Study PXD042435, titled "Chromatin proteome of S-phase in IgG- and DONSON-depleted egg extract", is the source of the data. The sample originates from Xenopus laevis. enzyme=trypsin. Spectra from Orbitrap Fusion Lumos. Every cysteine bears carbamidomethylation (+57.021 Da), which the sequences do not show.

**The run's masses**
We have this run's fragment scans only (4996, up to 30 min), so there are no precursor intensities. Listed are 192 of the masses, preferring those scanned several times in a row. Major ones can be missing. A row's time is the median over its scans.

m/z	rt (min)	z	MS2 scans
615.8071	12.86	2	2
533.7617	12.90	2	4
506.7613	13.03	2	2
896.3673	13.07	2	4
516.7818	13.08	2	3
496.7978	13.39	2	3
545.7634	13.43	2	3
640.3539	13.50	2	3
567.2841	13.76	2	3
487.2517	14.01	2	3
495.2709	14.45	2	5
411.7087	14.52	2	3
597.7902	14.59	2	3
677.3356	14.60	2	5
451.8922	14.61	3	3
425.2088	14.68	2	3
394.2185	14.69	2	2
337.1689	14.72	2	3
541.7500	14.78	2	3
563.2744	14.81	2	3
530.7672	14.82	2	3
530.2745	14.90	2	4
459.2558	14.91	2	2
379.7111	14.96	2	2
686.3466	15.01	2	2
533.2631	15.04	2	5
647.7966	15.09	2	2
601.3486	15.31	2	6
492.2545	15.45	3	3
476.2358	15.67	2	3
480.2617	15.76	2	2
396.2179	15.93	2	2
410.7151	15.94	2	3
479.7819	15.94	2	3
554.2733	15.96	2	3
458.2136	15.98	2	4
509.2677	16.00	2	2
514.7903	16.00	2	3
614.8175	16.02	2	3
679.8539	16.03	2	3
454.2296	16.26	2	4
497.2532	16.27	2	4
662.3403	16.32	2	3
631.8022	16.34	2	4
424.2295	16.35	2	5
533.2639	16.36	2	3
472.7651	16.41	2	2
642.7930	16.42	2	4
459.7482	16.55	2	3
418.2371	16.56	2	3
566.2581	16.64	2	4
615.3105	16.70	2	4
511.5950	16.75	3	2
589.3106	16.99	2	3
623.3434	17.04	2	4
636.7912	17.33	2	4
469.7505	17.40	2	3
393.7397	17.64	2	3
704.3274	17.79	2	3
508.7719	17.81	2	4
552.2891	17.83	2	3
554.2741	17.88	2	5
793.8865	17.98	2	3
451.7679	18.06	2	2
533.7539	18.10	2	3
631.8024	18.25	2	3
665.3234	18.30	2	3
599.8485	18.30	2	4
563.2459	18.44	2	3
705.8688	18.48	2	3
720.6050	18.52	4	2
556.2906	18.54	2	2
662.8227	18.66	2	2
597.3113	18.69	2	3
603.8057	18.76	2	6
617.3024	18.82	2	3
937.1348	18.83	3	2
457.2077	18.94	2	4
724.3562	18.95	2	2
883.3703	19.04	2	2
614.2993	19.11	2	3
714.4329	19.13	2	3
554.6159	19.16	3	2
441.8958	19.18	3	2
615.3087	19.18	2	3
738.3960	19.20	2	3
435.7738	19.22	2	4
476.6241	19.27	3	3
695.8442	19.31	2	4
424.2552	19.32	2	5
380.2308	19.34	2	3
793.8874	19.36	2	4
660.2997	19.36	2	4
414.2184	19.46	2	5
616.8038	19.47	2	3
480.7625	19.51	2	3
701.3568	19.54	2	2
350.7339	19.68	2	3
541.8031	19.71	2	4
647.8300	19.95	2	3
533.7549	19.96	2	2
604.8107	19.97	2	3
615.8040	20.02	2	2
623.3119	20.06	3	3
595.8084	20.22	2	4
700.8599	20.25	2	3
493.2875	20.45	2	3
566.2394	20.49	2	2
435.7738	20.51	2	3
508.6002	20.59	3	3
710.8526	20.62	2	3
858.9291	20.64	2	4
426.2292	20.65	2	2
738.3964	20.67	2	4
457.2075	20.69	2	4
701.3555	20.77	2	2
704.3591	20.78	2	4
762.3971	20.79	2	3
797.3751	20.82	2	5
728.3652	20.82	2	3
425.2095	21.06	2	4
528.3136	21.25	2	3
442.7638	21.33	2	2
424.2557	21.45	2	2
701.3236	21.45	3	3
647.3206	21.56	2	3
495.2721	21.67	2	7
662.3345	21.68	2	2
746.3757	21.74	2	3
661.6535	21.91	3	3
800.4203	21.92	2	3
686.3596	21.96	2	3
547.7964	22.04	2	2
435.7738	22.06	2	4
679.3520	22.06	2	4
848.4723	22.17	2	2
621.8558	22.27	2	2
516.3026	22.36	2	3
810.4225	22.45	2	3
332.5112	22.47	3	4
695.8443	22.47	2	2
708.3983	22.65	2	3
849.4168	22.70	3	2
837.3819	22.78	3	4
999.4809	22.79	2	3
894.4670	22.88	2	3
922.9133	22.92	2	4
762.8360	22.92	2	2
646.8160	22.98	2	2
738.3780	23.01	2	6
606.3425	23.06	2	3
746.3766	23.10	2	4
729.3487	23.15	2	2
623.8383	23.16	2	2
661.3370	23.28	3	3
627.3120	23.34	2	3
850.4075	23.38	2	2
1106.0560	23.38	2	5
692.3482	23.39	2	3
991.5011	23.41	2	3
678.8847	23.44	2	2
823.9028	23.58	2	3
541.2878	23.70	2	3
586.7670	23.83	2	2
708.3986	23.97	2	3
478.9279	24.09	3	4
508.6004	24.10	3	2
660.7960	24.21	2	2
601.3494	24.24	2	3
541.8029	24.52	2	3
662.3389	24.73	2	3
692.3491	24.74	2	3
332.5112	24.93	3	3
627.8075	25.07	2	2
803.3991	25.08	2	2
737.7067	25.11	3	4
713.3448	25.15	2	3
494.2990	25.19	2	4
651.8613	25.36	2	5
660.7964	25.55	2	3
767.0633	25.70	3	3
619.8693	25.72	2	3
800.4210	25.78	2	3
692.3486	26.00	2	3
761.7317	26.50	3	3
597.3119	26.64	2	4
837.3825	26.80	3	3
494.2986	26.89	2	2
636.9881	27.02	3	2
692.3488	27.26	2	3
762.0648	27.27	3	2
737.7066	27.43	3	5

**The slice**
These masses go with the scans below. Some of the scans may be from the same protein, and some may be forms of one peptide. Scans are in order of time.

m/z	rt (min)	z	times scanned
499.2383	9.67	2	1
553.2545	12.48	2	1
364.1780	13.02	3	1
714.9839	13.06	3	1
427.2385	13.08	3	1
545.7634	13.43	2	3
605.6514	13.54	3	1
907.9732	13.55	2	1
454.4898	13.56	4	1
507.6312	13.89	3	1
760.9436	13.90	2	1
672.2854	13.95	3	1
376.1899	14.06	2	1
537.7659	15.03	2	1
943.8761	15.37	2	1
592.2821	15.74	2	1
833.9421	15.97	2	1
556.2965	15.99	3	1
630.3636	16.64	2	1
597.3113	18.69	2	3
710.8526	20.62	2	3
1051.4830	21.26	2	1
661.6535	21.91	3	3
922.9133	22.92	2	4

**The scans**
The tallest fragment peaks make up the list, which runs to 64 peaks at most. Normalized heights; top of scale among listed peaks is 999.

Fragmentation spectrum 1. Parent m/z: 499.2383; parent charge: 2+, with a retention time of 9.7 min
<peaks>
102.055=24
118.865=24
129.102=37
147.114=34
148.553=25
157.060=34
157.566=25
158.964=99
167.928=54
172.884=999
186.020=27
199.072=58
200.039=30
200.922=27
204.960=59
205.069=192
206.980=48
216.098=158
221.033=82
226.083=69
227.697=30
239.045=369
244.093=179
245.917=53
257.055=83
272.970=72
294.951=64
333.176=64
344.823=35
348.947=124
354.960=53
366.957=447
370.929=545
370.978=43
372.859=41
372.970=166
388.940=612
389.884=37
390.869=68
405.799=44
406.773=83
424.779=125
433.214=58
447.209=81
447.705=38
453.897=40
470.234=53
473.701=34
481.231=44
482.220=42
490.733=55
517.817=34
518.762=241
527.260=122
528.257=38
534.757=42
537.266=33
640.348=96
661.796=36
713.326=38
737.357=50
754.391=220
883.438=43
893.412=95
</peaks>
Matched peaks: immonium E 102.06, y1-H2O 129.10, y1 147.11, a2 216.10, b2-H2O 226.08, b2 244.09, y3 333.18, y8-H2O^2+ 433.21, y4 470.23, p-NH3^2+ 490.73, y5 527.26, y6 640.35, y7-NH3 737.36, y7 754.39, y8 883.44
Peptide: NENLGHGEK
P(correct): 99%
Alternative assignments: n/a

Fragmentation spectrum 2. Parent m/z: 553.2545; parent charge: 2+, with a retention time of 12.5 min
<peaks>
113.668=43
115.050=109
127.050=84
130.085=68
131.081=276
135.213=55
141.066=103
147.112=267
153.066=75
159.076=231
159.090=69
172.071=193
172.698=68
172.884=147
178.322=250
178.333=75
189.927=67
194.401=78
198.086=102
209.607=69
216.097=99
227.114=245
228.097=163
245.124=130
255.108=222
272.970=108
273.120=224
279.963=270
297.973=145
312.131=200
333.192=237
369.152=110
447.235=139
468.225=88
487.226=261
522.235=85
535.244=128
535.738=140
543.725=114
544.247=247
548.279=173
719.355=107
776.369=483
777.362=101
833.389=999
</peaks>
Matched peaks: b2 115.05, y1-NH3 130.09, internal GT-CO 131.08, internal GT-H2O 141.07, y1 147.11, internal GT 159.08, immonium W 159.09, b3 172.07, internal NT-H2O 198.09, internal NT 216.10, a4 245.12, b4-H2O 255.11, b4 273.12, b5-H2O 312.13, y2 333.19, b6-H2O 369.15, y3 447.24, y10-H2O^2+ 487.23, p-H2O^2+ 544.25, y4 548.28, y7 776.37, y8 833.39
Peptide: GGGTGGGNTNWK
P(correct): 99%
Alternative assignments: n/a

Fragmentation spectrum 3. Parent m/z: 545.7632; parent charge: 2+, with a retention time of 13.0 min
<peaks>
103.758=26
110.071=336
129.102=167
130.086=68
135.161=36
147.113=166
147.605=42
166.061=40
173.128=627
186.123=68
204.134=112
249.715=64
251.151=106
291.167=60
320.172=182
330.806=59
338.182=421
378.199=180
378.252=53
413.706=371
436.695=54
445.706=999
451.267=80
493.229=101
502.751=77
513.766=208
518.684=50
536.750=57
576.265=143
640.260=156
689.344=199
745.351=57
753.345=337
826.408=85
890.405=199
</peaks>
Matched peaks: immonium H 110.07, y1-H2O 129.10, y1-NH3 130.09, y1 147.11, a2 173.13, y2-H2O 186.12, y2 204.13, internal IH 251.15, y3 291.17, b3-H2O 320.17, b3 338.18, y4 378.20, y8-CH4SO^2+ 413.71, y8-H2O^2+ 436.70, y8^2+ 445.71, b4 451.27, y5 493.23, p-CH4SO^2+ 513.77, y6-CH4SO 576.27, y6 640.26, y7-CH4SO 689.34, y7 753.35, y8-CH4SO 826.41, y8 890.41
Peptide: SIHLM[+15.9949]DSSGK
P(correct): 99%
Alternative assignments: n/a

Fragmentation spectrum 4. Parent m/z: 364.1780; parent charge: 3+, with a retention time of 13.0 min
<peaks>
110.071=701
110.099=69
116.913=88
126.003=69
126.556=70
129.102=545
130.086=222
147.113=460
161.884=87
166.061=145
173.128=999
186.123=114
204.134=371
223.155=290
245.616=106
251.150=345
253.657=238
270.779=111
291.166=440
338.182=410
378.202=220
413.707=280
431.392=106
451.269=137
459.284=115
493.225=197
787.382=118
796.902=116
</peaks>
Same neutral mass as scan 3, in a different charge state and at about the same time. The peaks in common include that scan's b3, b4, y1, y2, y3, y4 and y5.
Matched peaks: immonium H 110.07, y1-H2O 129.10, y1-NH3 130.09, y1 147.11, a2 173.13, y2-H2O 186.12, y2 204.13, internal IH-CO 223.16, internal IH 251.15, y3 291.17, b3 338.18, y4 378.20, b4 451.27, y5 493.23
Peptide: SIHLM[+15.9949]DSSGK
P(correct): 99%
Alternative assignments: n/a

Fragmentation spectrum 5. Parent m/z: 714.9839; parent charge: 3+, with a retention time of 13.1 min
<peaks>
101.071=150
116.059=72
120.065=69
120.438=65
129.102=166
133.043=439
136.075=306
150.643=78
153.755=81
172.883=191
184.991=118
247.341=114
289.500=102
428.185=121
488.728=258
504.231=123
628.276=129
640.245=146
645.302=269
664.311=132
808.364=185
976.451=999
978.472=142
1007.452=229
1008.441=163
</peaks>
Matched peaks: immonium Q 101.07, y1-H2O 129.10, immonium C(cam) 133.04, immonium Y 136.08, y8^2+ 488.73, b8^2+ 504.23, b5-NH3 628.28, b5 645.30, y5 664.31, b6 808.36, y8 976.45, b8 1007.45
Peptide: KENCLYQACPSQDCNKK
P(correct): 90%
Alternative assignments: n/a

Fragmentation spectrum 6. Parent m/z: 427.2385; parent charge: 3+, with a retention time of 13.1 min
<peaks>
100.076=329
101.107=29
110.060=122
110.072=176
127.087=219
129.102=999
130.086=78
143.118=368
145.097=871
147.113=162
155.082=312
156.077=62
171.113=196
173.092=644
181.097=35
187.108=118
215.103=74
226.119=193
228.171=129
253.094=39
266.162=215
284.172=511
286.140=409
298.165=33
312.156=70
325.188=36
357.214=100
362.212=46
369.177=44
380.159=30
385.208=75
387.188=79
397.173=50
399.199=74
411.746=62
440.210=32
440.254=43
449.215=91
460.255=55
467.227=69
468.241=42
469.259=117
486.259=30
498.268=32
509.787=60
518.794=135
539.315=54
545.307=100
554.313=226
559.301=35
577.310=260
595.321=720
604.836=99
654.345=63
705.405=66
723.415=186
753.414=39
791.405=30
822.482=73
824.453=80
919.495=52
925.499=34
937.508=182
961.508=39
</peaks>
Matched peaks: immonium K 101.11, immonium H 110.07, y1-H2O 129.10, y1-NH3 130.09, internal AV-CO 143.12, a2 145.10, y1 147.11, b2-H2O 155.08, internal AV 171.11, b2 173.09, internal VD-CO 187.11, internal VD 215.10, b3-H2O 226.12, internal VK 228.17, internal DH 253.09, y2-H2O 266.16, y2 284.17, internal AVD 286.14, y5^2+ 298.17, internal PVD 312.16, b4-H2O 325.19, y6^2+ 362.21, internal AVDV 385.21, internal TAVD 387.19, y3 399.20, y7^2+ 411.75, internal DVKP 440.25, internal PVDH 449.22, y8-H2O^2+ 460.26, y8^2+ 469.26, y4 498.27, y9-H2O^2+ 509.79, y9^2+ 518.79, y10-H2O^2+ 545.31, y10^2+ 554.31, y5-H2O 577.31, y5 595.32, y11^2+ 604.84, y6-H2O 705.41, y6 723.42, y7 822.48, y8-H2O 919.50, y8 937.51
Peptide: ATAVDVKPVDHK
P(correct): 99%
Alternative assignments: n/a

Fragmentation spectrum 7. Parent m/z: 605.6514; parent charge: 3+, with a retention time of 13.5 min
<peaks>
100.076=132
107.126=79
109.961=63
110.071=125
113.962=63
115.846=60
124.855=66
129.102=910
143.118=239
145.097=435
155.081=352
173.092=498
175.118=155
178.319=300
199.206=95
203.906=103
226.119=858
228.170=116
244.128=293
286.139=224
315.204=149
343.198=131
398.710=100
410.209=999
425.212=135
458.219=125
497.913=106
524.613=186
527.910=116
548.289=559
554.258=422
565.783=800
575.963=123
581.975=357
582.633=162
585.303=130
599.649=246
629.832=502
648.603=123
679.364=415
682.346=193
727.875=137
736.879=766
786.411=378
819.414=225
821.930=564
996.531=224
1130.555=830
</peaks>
Compared with scan 6, this peptide measures about 535.24 Da heavier. The peaks in common include scan 6's b2. Shifted by that mass, divided by the ion's charge: that scan's y1 to 682.35 (y5 here), y2 to 819.41 (y6 here), y5 to 1130.56 (y9 here), y5^2+ to 565.78 (y9^2+ here), y6^2+ to 629.83 (y10^2+ here).
Matched peaks: immonium H 110.07, a2 145.10, b2-H2O 155.08, b2 173.09, y1 175.12, b3-H2O 226.12, internal VK 228.17, b3 244.13, internal AVD 286.14, a4 315.20, b4 343.20, y6^2+ 410.21, y3 425.21, b5 458.22, y13^3+ 524.61, y14^3+ 548.29, y4 554.26, y9^2+ 565.78, y15^3+ 581.98, p-H2O^3+ 599.65, y10^2+ 629.83, y11^2+ 679.36, y5 682.35, y12-H2O^2+ 727.88, y12^2+ 736.88, y13^2+ 786.41, y6 819.41, y14^2+ 821.93, b10 996.53, y9 1130.56
Peptide: ATAVDVKPVDHKEYSR
P(correct): 99%
Alternative assignments: n/a

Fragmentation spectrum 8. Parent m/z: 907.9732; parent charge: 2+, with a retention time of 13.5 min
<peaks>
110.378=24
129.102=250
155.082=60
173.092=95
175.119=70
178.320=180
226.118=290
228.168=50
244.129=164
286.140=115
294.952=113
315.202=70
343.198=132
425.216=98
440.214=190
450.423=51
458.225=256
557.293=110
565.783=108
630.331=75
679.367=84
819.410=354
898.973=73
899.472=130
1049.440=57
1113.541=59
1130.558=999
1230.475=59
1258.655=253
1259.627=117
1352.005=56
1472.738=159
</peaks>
The same neutral mass as scan 7, in a different charge state and at about the same time. The peaks in common include scan 7's b4, b5, y1, y3, y6, y9, y9^2+ and y11^2+.
Matched peaks: b2-H2O 155.08, b2 173.09, y1 175.12, b3-H2O 226.12, b3 244.13, internal AVD 286.14, a4 315.20, b4 343.20, y3 425.22, b5-H2O 440.21, b5 458.23, b6 557.29, y9^2+ 565.78, y11^2+ 679.37, y6 819.41, p-H2O^2+ 898.97, p-H2O^2+ M+1 899.47, y9-NH3 1113.54, y9 1130.56, y10 1258.66, y12 1472.74
Peptide: ATAVDVKPVDHKEYSR
P(correct): 99%
Alternative assignments: n/a

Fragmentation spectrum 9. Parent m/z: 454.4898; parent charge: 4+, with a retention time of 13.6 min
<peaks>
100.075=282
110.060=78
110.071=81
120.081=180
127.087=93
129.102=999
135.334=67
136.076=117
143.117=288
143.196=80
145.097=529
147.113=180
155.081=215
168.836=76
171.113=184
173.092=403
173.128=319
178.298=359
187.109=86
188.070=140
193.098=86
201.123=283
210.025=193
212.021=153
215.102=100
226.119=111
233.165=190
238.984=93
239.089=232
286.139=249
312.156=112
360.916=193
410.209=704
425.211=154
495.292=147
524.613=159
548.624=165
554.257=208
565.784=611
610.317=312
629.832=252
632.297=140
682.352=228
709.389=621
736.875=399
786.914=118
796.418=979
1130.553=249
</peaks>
Same neutral mass as scan 8, in a different charge state and at about the same time. The peaks in common include that scan's b2, y3, y9 and y9^2+.
Matched peaks: immonium H 110.07, immonium Y 136.08, a2 145.10, b2-H2O 155.08, b2 173.09, b3-H2O 226.12, internal AVD 286.14, internal PVD 312.16, y6^2+ 410.21, y3 425.21, y13^3+ 524.61, y4 554.26, y9^2+ 565.78, y10^2+ 629.83, y5 682.35, y12^2+ 736.88, y9 1130.55
Peptide: ATAVDVKPVDHKEYSR
P(correct): 99%
Alternative assignments: n/a

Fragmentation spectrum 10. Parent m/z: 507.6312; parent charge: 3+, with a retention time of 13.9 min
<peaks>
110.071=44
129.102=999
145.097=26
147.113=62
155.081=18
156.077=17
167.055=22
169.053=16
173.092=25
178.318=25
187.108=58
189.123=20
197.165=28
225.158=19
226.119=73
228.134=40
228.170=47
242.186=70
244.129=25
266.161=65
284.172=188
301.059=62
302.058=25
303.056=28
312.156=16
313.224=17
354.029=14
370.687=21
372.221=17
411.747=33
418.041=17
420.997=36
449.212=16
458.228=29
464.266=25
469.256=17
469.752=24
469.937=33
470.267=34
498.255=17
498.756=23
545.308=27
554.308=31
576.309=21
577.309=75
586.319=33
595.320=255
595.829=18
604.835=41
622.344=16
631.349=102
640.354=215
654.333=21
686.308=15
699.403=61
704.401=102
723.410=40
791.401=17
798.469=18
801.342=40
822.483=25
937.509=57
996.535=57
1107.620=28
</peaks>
Against scan 6, this peptide measures about 241.18 Da heavier. Shared peaks include scan 6's y5, y6, y7, y7^2+, y8, y8^2+, y10^2+ and y11^2+.
Matched peaks: immonium H 110.07, y1-H2O 129.10, internal AT-CO 145.10, y1 147.11, internal AT-H2O 155.08, internal AT 173.09, b2-NH3 225.16, internal ATA-H2O 226.12, internal VK 228.17, b2 242.19, internal ATA 244.13, y2-H2O 266.16, y2 284.17, internal PVD 312.16, b3 313.22, internal KATA 372.22, y7^2+ 411.75, internal PVDH 449.21, y8^2+ 469.26, y13^3+ 469.94, y13^3+ M+1 470.27, y10-H2O^2+ 545.31, y10^2+ 554.31, y5-H2O 577.31, y5 595.32, y11-H2O^2+ 595.83, y11^2+ 604.84, y12-H2O^2+ 631.35, y12^2+ 640.35, b7 699.40, y13^2+ 704.40, y6 723.41, b8 798.47, y7 822.48, y8 937.51, y10 1107.62
Peptide: IKATAVDVKPVDHK
P(correct): 99%
Alternative assignments: n/a

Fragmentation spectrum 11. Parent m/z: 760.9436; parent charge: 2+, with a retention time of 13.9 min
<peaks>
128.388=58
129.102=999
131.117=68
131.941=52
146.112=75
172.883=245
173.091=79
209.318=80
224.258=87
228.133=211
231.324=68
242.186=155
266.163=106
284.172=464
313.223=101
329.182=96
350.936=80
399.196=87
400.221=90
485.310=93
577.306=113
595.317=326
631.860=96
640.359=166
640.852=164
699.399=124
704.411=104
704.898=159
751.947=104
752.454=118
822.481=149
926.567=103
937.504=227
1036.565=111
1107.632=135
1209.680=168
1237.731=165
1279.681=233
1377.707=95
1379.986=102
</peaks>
Same neutral mass as scan 10, in a different charge state and at about the same time. Recurring here: that scan's b7, y2, y5, y7, y8, y10, y12^2+ and y13^2+.
Matched peaks: y1-H2O 129.10, internal AT 173.09, b2 242.19, y2-H2O 266.16, y2 284.17, b3 313.22, y3 399.20, b5 485.31, y5-H2O 577.31, y5 595.32, y12^2+ 640.36, b7 699.40, y13^2+ 704.41, p-H2O^2+ 751.95, p-H2O^2+ M+1 752.45, y7 822.48, b9 926.57, y8 937.50, y9 1036.57, y10 1107.63, b12 1237.73, y12 1279.68
Peptide: IKATAVDVKPVDHK
P(correct): 99%
Alternative assignments: n/a

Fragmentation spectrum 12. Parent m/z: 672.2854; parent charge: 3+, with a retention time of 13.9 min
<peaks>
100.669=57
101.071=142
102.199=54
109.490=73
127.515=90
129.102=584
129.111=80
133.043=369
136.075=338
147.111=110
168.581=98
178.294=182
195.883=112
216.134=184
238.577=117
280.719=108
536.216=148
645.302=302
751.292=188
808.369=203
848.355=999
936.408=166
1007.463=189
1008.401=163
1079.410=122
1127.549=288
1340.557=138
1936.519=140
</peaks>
Compared with scan 5, the neutral mass is about 128.10 Da lighter. Shared peaks include that scan's b5, b6 and b8. Moved by the same mass: scan 5's y5 to 536.22 (y4 here), y8 to 848.36 (y7 here).
Matched peaks: immonium Q 101.07, y1-H2O 129.10, immonium C(cam) 133.04, immonium Y 136.08, y1 147.11, y4 536.22, b5 645.30, y6 751.29, b6 808.37, y7 848.36, b7 936.41, b8 1007.46, y8 1008.40, y9 1079.41
Peptide: KENCLYQACPSQDCNK
P(correct): 99%
Alternative assignments: n/a

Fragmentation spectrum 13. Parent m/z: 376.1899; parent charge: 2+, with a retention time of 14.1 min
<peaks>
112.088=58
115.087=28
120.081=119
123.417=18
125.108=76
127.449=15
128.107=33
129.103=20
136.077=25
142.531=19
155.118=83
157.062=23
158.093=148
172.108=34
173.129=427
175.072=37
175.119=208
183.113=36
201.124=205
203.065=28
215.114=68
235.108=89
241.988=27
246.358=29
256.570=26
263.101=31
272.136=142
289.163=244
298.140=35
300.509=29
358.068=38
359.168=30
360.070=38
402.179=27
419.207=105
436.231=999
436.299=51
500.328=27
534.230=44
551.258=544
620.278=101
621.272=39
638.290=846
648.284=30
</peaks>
Matched peaks: immonium R-NH3 112.09, immonium F 120.08, y1-NH3 158.09, a2 173.13, internal SD-CO 175.07, y1 175.12, b2-H2O 183.11, b2 201.12, internal SD 203.07, y2-NH3 215.11, internal DF-CO 235.11, internal DF 263.10, y3-NH3 272.14, y3 289.16, b3-H2O 298.14, y4-NH3 419.21, y4 436.23, y5-NH3 534.23, y5 551.26, y6-H2O 620.28, y6 638.29
Peptide: LSDFGGR
P(correct): 95%
Alternative assignments: n/a

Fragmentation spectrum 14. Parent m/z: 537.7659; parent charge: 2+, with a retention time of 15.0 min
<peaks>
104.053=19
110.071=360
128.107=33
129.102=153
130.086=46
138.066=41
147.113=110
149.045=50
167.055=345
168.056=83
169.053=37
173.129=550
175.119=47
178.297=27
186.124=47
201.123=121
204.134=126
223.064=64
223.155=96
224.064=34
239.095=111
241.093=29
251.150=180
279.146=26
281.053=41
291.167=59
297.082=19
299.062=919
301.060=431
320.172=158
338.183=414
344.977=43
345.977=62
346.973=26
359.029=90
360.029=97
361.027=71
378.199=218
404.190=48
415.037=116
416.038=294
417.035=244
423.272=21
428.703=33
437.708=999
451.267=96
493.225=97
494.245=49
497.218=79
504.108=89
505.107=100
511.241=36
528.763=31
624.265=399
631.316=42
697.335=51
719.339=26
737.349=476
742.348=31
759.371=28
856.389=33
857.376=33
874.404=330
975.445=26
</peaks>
Relative to scan 3, this peptide measures about 15.99 Da lighter. Shared peaks include that scan's b3, b4, y1, y2, y3, y4 and y5. Moved by the same mass, divided by the ion's charge: that scan's y6 to 624.27, y7 to 737.35, y8 to 874.40, y8^2+ to 437.71.
Matched peaks: immonium M 104.05, immonium H 110.07, y1-H2O 129.10, y1-NH3 130.09, y1 147.11, a2 173.13, y2-H2O 186.12, b2 201.12, y2 204.13, internal IH-CO 223.16, internal IH 251.15, y3 291.17, b3-H2O 320.17, b3 338.18, y4 378.20, a4 423.27, y8-H2O^2+ 428.70, y8^2+ 437.71, b4 451.27, y5 493.23, y9^2+ 494.25, internal HLMD 497.22, p-H2O^2+ 528.76, y6 624.27, b6 697.34, y7-H2O 719.34, y7 737.35, y8-NH3 857.38, y8 874.40
Peptide: SIHLMDSSGK
P(correct): 99%
Alternative assignments: n/a

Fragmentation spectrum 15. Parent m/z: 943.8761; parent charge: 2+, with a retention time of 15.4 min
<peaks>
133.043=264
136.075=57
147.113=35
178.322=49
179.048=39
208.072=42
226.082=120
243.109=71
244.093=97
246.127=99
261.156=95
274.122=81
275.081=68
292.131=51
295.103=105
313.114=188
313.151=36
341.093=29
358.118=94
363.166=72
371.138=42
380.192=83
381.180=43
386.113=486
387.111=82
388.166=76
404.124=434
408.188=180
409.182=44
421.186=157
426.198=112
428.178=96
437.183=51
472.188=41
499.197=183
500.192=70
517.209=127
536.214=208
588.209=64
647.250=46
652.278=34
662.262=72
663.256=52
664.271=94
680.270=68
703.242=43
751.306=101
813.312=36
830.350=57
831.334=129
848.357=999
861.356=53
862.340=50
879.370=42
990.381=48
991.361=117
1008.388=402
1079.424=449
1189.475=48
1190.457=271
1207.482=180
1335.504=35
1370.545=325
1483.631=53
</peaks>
Relative to scan 12, the neutral mass is about 128.10 Da lighter. Recurring here: scan 12's y1, y4, y6, y7, y8 and y9. Moved by the same mass: scan 12's b5 to 517.21 (b4 here), b6 to 680.27 (b5 here), b8 to 879.37 (b7 here).
Matched peaks: immonium C(cam) 133.04, immonium Y 136.08, y1 147.11, b2-H2O 226.08, b2 244.09, internal CL-CO 246.13, y2 261.16, internal CL 274.12, internal NC 275.08, internal YQ 292.13, internal PSQ 313.15, internal YQA 363.17, b3-H2O 386.11, internal NCL 388.17, b3 404.12, y3 421.19, internal PSQD 428.18, internal CLY 437.18, b4-H2O 499.20, b4 517.21, y4 536.21, internal PSQDC 588.21, y5-NH3 647.25, a5 652.28, b5-H2O 662.26, y5 664.27, b5 680.27, y6 751.31, y7-H2O 830.35, y7-NH3 831.33, y7 848.36, b7-H2O 861.36, b7-NH3 862.34, b7 879.37, y8-H2O 990.38, y8-NH3 991.36, y8 1008.39, y9 1079.42, y10-H2O 1189.48, y10-NH3 1190.46, y10 1207.48, y11 1370.55, y12 1483.63
Peptide: ENCLYQACPSQDCNK
P(correct): 99%
Alternative assignments: n/a

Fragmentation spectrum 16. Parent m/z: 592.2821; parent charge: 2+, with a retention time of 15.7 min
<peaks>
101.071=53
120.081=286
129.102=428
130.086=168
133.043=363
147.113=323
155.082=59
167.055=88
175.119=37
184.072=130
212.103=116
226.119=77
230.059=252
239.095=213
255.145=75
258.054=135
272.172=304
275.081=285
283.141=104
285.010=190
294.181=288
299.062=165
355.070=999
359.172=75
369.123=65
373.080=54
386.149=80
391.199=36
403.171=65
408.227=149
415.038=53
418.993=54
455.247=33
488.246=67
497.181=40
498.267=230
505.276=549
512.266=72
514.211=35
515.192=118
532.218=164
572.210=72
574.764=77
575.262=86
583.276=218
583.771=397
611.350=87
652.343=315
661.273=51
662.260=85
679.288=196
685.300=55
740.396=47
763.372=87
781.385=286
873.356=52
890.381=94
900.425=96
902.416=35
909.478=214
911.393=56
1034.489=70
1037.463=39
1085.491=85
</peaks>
Matched peaks: immonium F 120.08, y1-H2O 129.10, y1-NH3 130.09, a1 133.04, y1 147.11, internal PN 212.10, b2-NH3 258.05, b2 275.08, y2 294.18, internal FPN 359.17, b3-NH3 386.15, y6^2+ 391.20, b3 403.17, y3 408.23, y7^2+ 455.25, y4-NH3 488.25, y4 505.28, y8^2+ 512.27, b4-H2O 514.21, b4-NH3 515.19, b4 532.22, p-H2O^2+ 583.28, p-NH3^2+ 583.77, y5 652.34, b5-H2O 661.27, b5-NH3 662.26, b5 679.29, y6-H2O 763.37, y6 781.39, b7-NH3 873.36, b7 890.38, y7 909.48, b8 1037.46
Peptide: CNKEFPNFK
P(correct): 99%
Alternative assignments: n/a

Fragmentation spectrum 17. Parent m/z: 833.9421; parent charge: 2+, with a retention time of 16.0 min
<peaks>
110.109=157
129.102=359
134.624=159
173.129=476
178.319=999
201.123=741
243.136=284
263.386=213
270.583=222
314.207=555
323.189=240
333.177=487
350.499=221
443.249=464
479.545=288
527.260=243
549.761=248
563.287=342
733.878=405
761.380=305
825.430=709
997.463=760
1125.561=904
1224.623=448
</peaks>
Matched peaks: y1-H2O 129.10, a2 173.13, b2 201.12, internal LE 243.14, b3 314.21, y3 333.18, b4 443.25, y5 527.26, y10^2+ 563.29, y13^2+ 733.88, p-NH3^2+ 825.43, y9 997.46, y10 1125.56, y11 1224.62
Peptide: SLLEVKNENLGHGEK
P(correct): 99%
Alternative assignments: n/a

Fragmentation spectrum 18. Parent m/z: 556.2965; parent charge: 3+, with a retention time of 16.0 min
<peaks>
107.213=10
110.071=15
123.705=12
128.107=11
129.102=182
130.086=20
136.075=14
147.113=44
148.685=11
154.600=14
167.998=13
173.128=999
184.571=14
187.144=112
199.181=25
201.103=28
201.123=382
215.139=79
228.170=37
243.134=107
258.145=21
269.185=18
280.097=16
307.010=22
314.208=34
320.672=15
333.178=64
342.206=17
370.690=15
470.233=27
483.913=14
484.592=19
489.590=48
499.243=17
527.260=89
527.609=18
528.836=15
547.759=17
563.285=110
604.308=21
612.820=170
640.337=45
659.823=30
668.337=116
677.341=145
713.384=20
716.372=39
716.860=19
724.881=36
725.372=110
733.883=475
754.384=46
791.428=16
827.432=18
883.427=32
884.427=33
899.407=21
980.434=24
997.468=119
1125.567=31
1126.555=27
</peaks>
The same neutral mass as scan 17, at another charge and at about the same time. Shared peaks include scan 17's b2, b3, y3, y5, y9, y10, y10^2+ and y13^2+.
Matched peaks: immonium H 110.07, y1-H2O 129.10, y1-NH3 130.09, y1 147.11, a2 173.13, b2 201.12, internal LE-CO 215.14, internal VK 228.17, internal LE 243.13, y2-H2O 258.15, b3 314.21, y6^2+ 320.67, y3 333.18, y4 470.23, y13^3+ 489.59, y9^2+ 499.24, y5 527.26, y10^2+ 563.29, y11-NH3^2+ 604.31, y11^2+ 612.82, y6 640.34, y12-H2O^2+ 668.34, y12^2+ 677.34, y13-H2O^2+ 724.88, y13-NH3^2+ 725.37, y13^2+ 733.88, y7 754.38, y8 883.43, y8 M+1 884.43, y9-NH3 980.43, y9 997.47, y10 1125.57
Peptide: SLLEVKNENLGHGEK
P(correct): 99%
Alternative assignments: n/a

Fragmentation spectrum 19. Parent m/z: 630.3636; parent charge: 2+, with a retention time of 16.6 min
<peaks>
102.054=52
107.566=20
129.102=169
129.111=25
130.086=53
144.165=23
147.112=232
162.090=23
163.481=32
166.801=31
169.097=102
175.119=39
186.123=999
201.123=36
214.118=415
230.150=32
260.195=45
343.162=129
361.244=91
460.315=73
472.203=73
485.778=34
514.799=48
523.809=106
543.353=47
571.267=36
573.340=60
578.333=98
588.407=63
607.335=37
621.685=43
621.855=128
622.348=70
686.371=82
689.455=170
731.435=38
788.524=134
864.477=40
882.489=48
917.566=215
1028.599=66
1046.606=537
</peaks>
Matched peaks: immonium E 102.05, y1-H2O 129.10, y1-NH3 130.09, y1 147.11, a2 186.12, internal VT 201.12, b2 214.12, internal TK 230.15, y2 260.20, b3 343.16, y3 361.24, y4 460.32, b4 472.20, y9-H2O^2+ 514.80, y9^2+ 523.81, b5 571.27, y10^2+ 573.34, y5 588.41, p-NH3^2+ 621.86, y6 689.46, y7 788.52, y8 917.57, y9-H2O 1028.60, y9 1046.61
Peptide: NVEEVTKVTIK
P(correct): 99%
Alternative assignments: n/a

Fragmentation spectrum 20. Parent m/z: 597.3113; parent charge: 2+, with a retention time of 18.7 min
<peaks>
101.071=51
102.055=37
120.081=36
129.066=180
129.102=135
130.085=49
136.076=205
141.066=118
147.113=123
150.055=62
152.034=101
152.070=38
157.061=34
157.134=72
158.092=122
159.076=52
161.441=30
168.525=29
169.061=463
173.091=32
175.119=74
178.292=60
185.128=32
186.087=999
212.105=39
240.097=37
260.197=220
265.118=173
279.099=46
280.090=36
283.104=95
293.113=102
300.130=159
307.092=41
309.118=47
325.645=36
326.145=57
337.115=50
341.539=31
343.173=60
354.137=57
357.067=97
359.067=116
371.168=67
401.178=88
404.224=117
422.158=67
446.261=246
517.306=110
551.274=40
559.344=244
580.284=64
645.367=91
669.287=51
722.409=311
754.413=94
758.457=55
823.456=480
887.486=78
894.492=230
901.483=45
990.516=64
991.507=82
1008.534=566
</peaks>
Matched peaks: immonium Q 101.07, immonium E 102.06, y1-H2O 129.10, y1-NH3 130.09, immonium Y 136.08, y1 147.11, a2 158.09, b2-NH3 169.06, internal AT 173.09, b2 186.09, y2 260.20, internal TY 265.12, b3-NH3 283.10, b3 300.13, a4 343.17, b4-NH3 354.14, b4 371.17, y4 446.26, y5 559.34, y6 722.41, y7 823.46, y8 894.49, y9-H2O 990.52, y9-NH3 991.51, y9 1008.53
Peptide: GQNATYLGELK
P(correct): 99%
Alternative assignments: n/a

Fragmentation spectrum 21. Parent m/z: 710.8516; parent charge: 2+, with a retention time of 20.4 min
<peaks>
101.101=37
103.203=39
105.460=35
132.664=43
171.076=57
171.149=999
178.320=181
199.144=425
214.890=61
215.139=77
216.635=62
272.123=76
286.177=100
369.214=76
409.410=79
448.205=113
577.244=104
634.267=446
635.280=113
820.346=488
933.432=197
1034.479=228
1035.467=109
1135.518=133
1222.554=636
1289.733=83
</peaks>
Matched peaks: a2 171.15, b2 199.14, internal TL 215.14, b3 286.18, b4-H2O 369.21, y4 448.21, y5 577.24, y6 634.27, y7 820.35, y8 933.43, y9 1034.48, y10 1135.52, y11 1222.55
Peptide: VVSTTLWGEDADK
P(correct): 99%
Alternative assignments: n/a

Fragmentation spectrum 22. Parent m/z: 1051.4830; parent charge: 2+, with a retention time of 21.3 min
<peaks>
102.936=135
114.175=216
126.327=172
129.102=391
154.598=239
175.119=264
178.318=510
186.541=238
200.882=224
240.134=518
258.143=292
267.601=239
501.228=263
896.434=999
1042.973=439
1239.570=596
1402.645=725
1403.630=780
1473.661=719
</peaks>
Matched peaks: y1 175.12, b2-H2O 240.13, b2 258.14, b4 501.23, y7 896.43, p-NH3^2+ 1042.97, y10 1239.57, y11 1402.65, y12 1473.66
Peptide: EKNEQAYDEVFQNANFR
P(correct): 90%
Alternative assignments: n/a

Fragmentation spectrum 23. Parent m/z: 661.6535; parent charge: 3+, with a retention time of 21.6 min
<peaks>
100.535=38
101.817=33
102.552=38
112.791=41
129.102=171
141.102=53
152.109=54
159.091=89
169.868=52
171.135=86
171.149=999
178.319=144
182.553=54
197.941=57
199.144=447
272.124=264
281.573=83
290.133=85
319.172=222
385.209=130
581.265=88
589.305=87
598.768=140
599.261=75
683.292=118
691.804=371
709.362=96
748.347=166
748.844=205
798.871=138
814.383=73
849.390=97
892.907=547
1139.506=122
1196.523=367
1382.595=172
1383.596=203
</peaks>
Compared with scan 21, the neutral mass is about 562.25 Da heavier. Shared peaks include scan 21's b2. Moved by the same mass: that scan's y5 to 1139.51 (y10 here), y6 to 1196.52 (y11 here), y7 to 1382.60 (y12 here).
Matched peaks: immonium W 159.09, a2 171.15, b2 199.14, internal STT-H2O 272.12, internal STT 290.13, y3 319.17, y5 581.27, y11^2+ 598.77, y12-NH3^2+ 683.29, y12^2+ 691.80, y6 709.36, y13^2+ 748.35, y13^2+ M+1 748.84, y14^2+ 798.87, y15^2+ 849.39, y16^2+ 892.91, y10 1139.51, y11 1196.52, y12 1382.60, y12 M+1 1383.60
Peptide: VVSTTLWGEDADKFDGSR
P(correct): 99%
Alternative assignments: n/a

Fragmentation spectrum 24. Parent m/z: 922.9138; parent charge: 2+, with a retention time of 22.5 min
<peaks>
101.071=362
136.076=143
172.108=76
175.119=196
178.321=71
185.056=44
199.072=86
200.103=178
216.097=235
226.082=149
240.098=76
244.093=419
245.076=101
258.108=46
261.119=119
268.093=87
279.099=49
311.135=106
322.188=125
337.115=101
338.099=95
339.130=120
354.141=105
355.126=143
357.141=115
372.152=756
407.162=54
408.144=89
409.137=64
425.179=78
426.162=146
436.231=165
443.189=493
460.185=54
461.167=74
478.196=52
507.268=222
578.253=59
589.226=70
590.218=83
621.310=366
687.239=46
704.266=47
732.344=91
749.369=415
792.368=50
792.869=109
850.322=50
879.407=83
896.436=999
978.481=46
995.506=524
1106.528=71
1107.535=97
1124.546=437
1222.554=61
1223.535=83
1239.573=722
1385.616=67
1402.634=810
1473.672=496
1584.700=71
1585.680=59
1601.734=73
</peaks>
Relative to scan 22, the neutral mass is about 257.14 Da lighter. Recurring here: scan 22's y1, y7, y10, y11 and y12. Moved by the same mass: scan 22's b4 to 244.09 (b2 here).
Matched peaks: immonium Q 101.07, immonium Y 136.08, internal QA-CO 172.11, y1 175.12, internal QA 200.10, a2 216.10, b2-H2O 226.08, internal EQ-H2O 240.10, b2 244.09, internal DE 245.08, internal EQ 258.11, internal YD 279.10, y2 322.19, b3-H2O 354.14, b3-NH3 355.13, b3 372.15, b4-H2O 425.18, b4-NH3 426.16, y3 436.23, b4 443.19, internal QAYD 478.20, y4 507.27, b5-NH3 589.23, y5 621.31, y6-NH3 732.34, y6 749.37, y13-H2O^2+ 792.37, b7 850.32, y7-NH3 879.41, y7 896.44, y8-NH3 978.48, y8 995.51, y9-H2O 1106.53, y9-H2O M+1 1107.54, y9 1124.55, y10-NH3 1222.55, y10 1239.57, y11-NH3 1385.62, y11 1402.63, y12 1473.67, y13-NH3 1584.70, y13 1601.73
Peptide: NEQAYDEVFQNANFR
P(correct): 99%
Alternative assignments: n/a

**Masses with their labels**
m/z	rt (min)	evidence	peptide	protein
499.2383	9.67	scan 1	NENLGHGEK	rpa1
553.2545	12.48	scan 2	GGGTGGGNTNWK	rpa1
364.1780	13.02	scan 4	SIHLM[+15.9949]DSSGK	rpa1
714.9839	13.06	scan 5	KENCLYQACPSQDCNKK	rpa1
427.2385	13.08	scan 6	ATAVDVKPVDHK	rpa1
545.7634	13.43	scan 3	SIHLM[+15.9949]DSSGK	rpa1
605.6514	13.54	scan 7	ATAVDVKPVDHKEYSR	rpa1
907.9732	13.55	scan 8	ATAVDVKPVDHKEYSR	rpa1
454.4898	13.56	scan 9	ATAVDVKPVDHKEYSR	rpa1
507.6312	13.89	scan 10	IKATAVDVKPVDHK	rpa1
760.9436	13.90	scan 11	IKATAVDVKPVDHK	rpa1
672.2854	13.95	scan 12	KENCLYQACPSQDCNK	rpa1
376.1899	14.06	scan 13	LSDFGGR	rpa1
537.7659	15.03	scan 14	SIHLMDSSGK	rpa1
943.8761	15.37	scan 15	ENCLYQACPSQDCNK	rpa1
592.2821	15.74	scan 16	CNKEFPNFK	rpa1
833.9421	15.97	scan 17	SLLEVKNENLGHGEK	rpa1
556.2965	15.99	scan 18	SLLEVKNENLGHGEK	rpa1
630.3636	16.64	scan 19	NVEEVTKVTIK	rpa1
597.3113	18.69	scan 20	GQNATYLGELK	rpa1
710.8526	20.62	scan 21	VVSTTLWGEDADK	rpa1
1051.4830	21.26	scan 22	EKNEQAYDEVFQNANFR	rpa1
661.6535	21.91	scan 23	VVSTTLWGEDADKFDGSR	rpa1
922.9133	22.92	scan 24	NEQAYDEVFQNANFR	rpa1

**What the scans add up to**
- Scans 1, 2, 3, 4, 5, 6, 7, 8, 9, 10, 11, 12, 13, 14, 15, 16, 17, 18, 19, 20, 21, 22, 23 and 24: 18 peptides of Replication protein A 70 kDa DNA-binding subunit (rpa1, Q01588). These scans cover residues 316-326, 336-363, 374-380, 423-449, 464-480, 494-502, 532-559 and 578-595 of its 609 residues.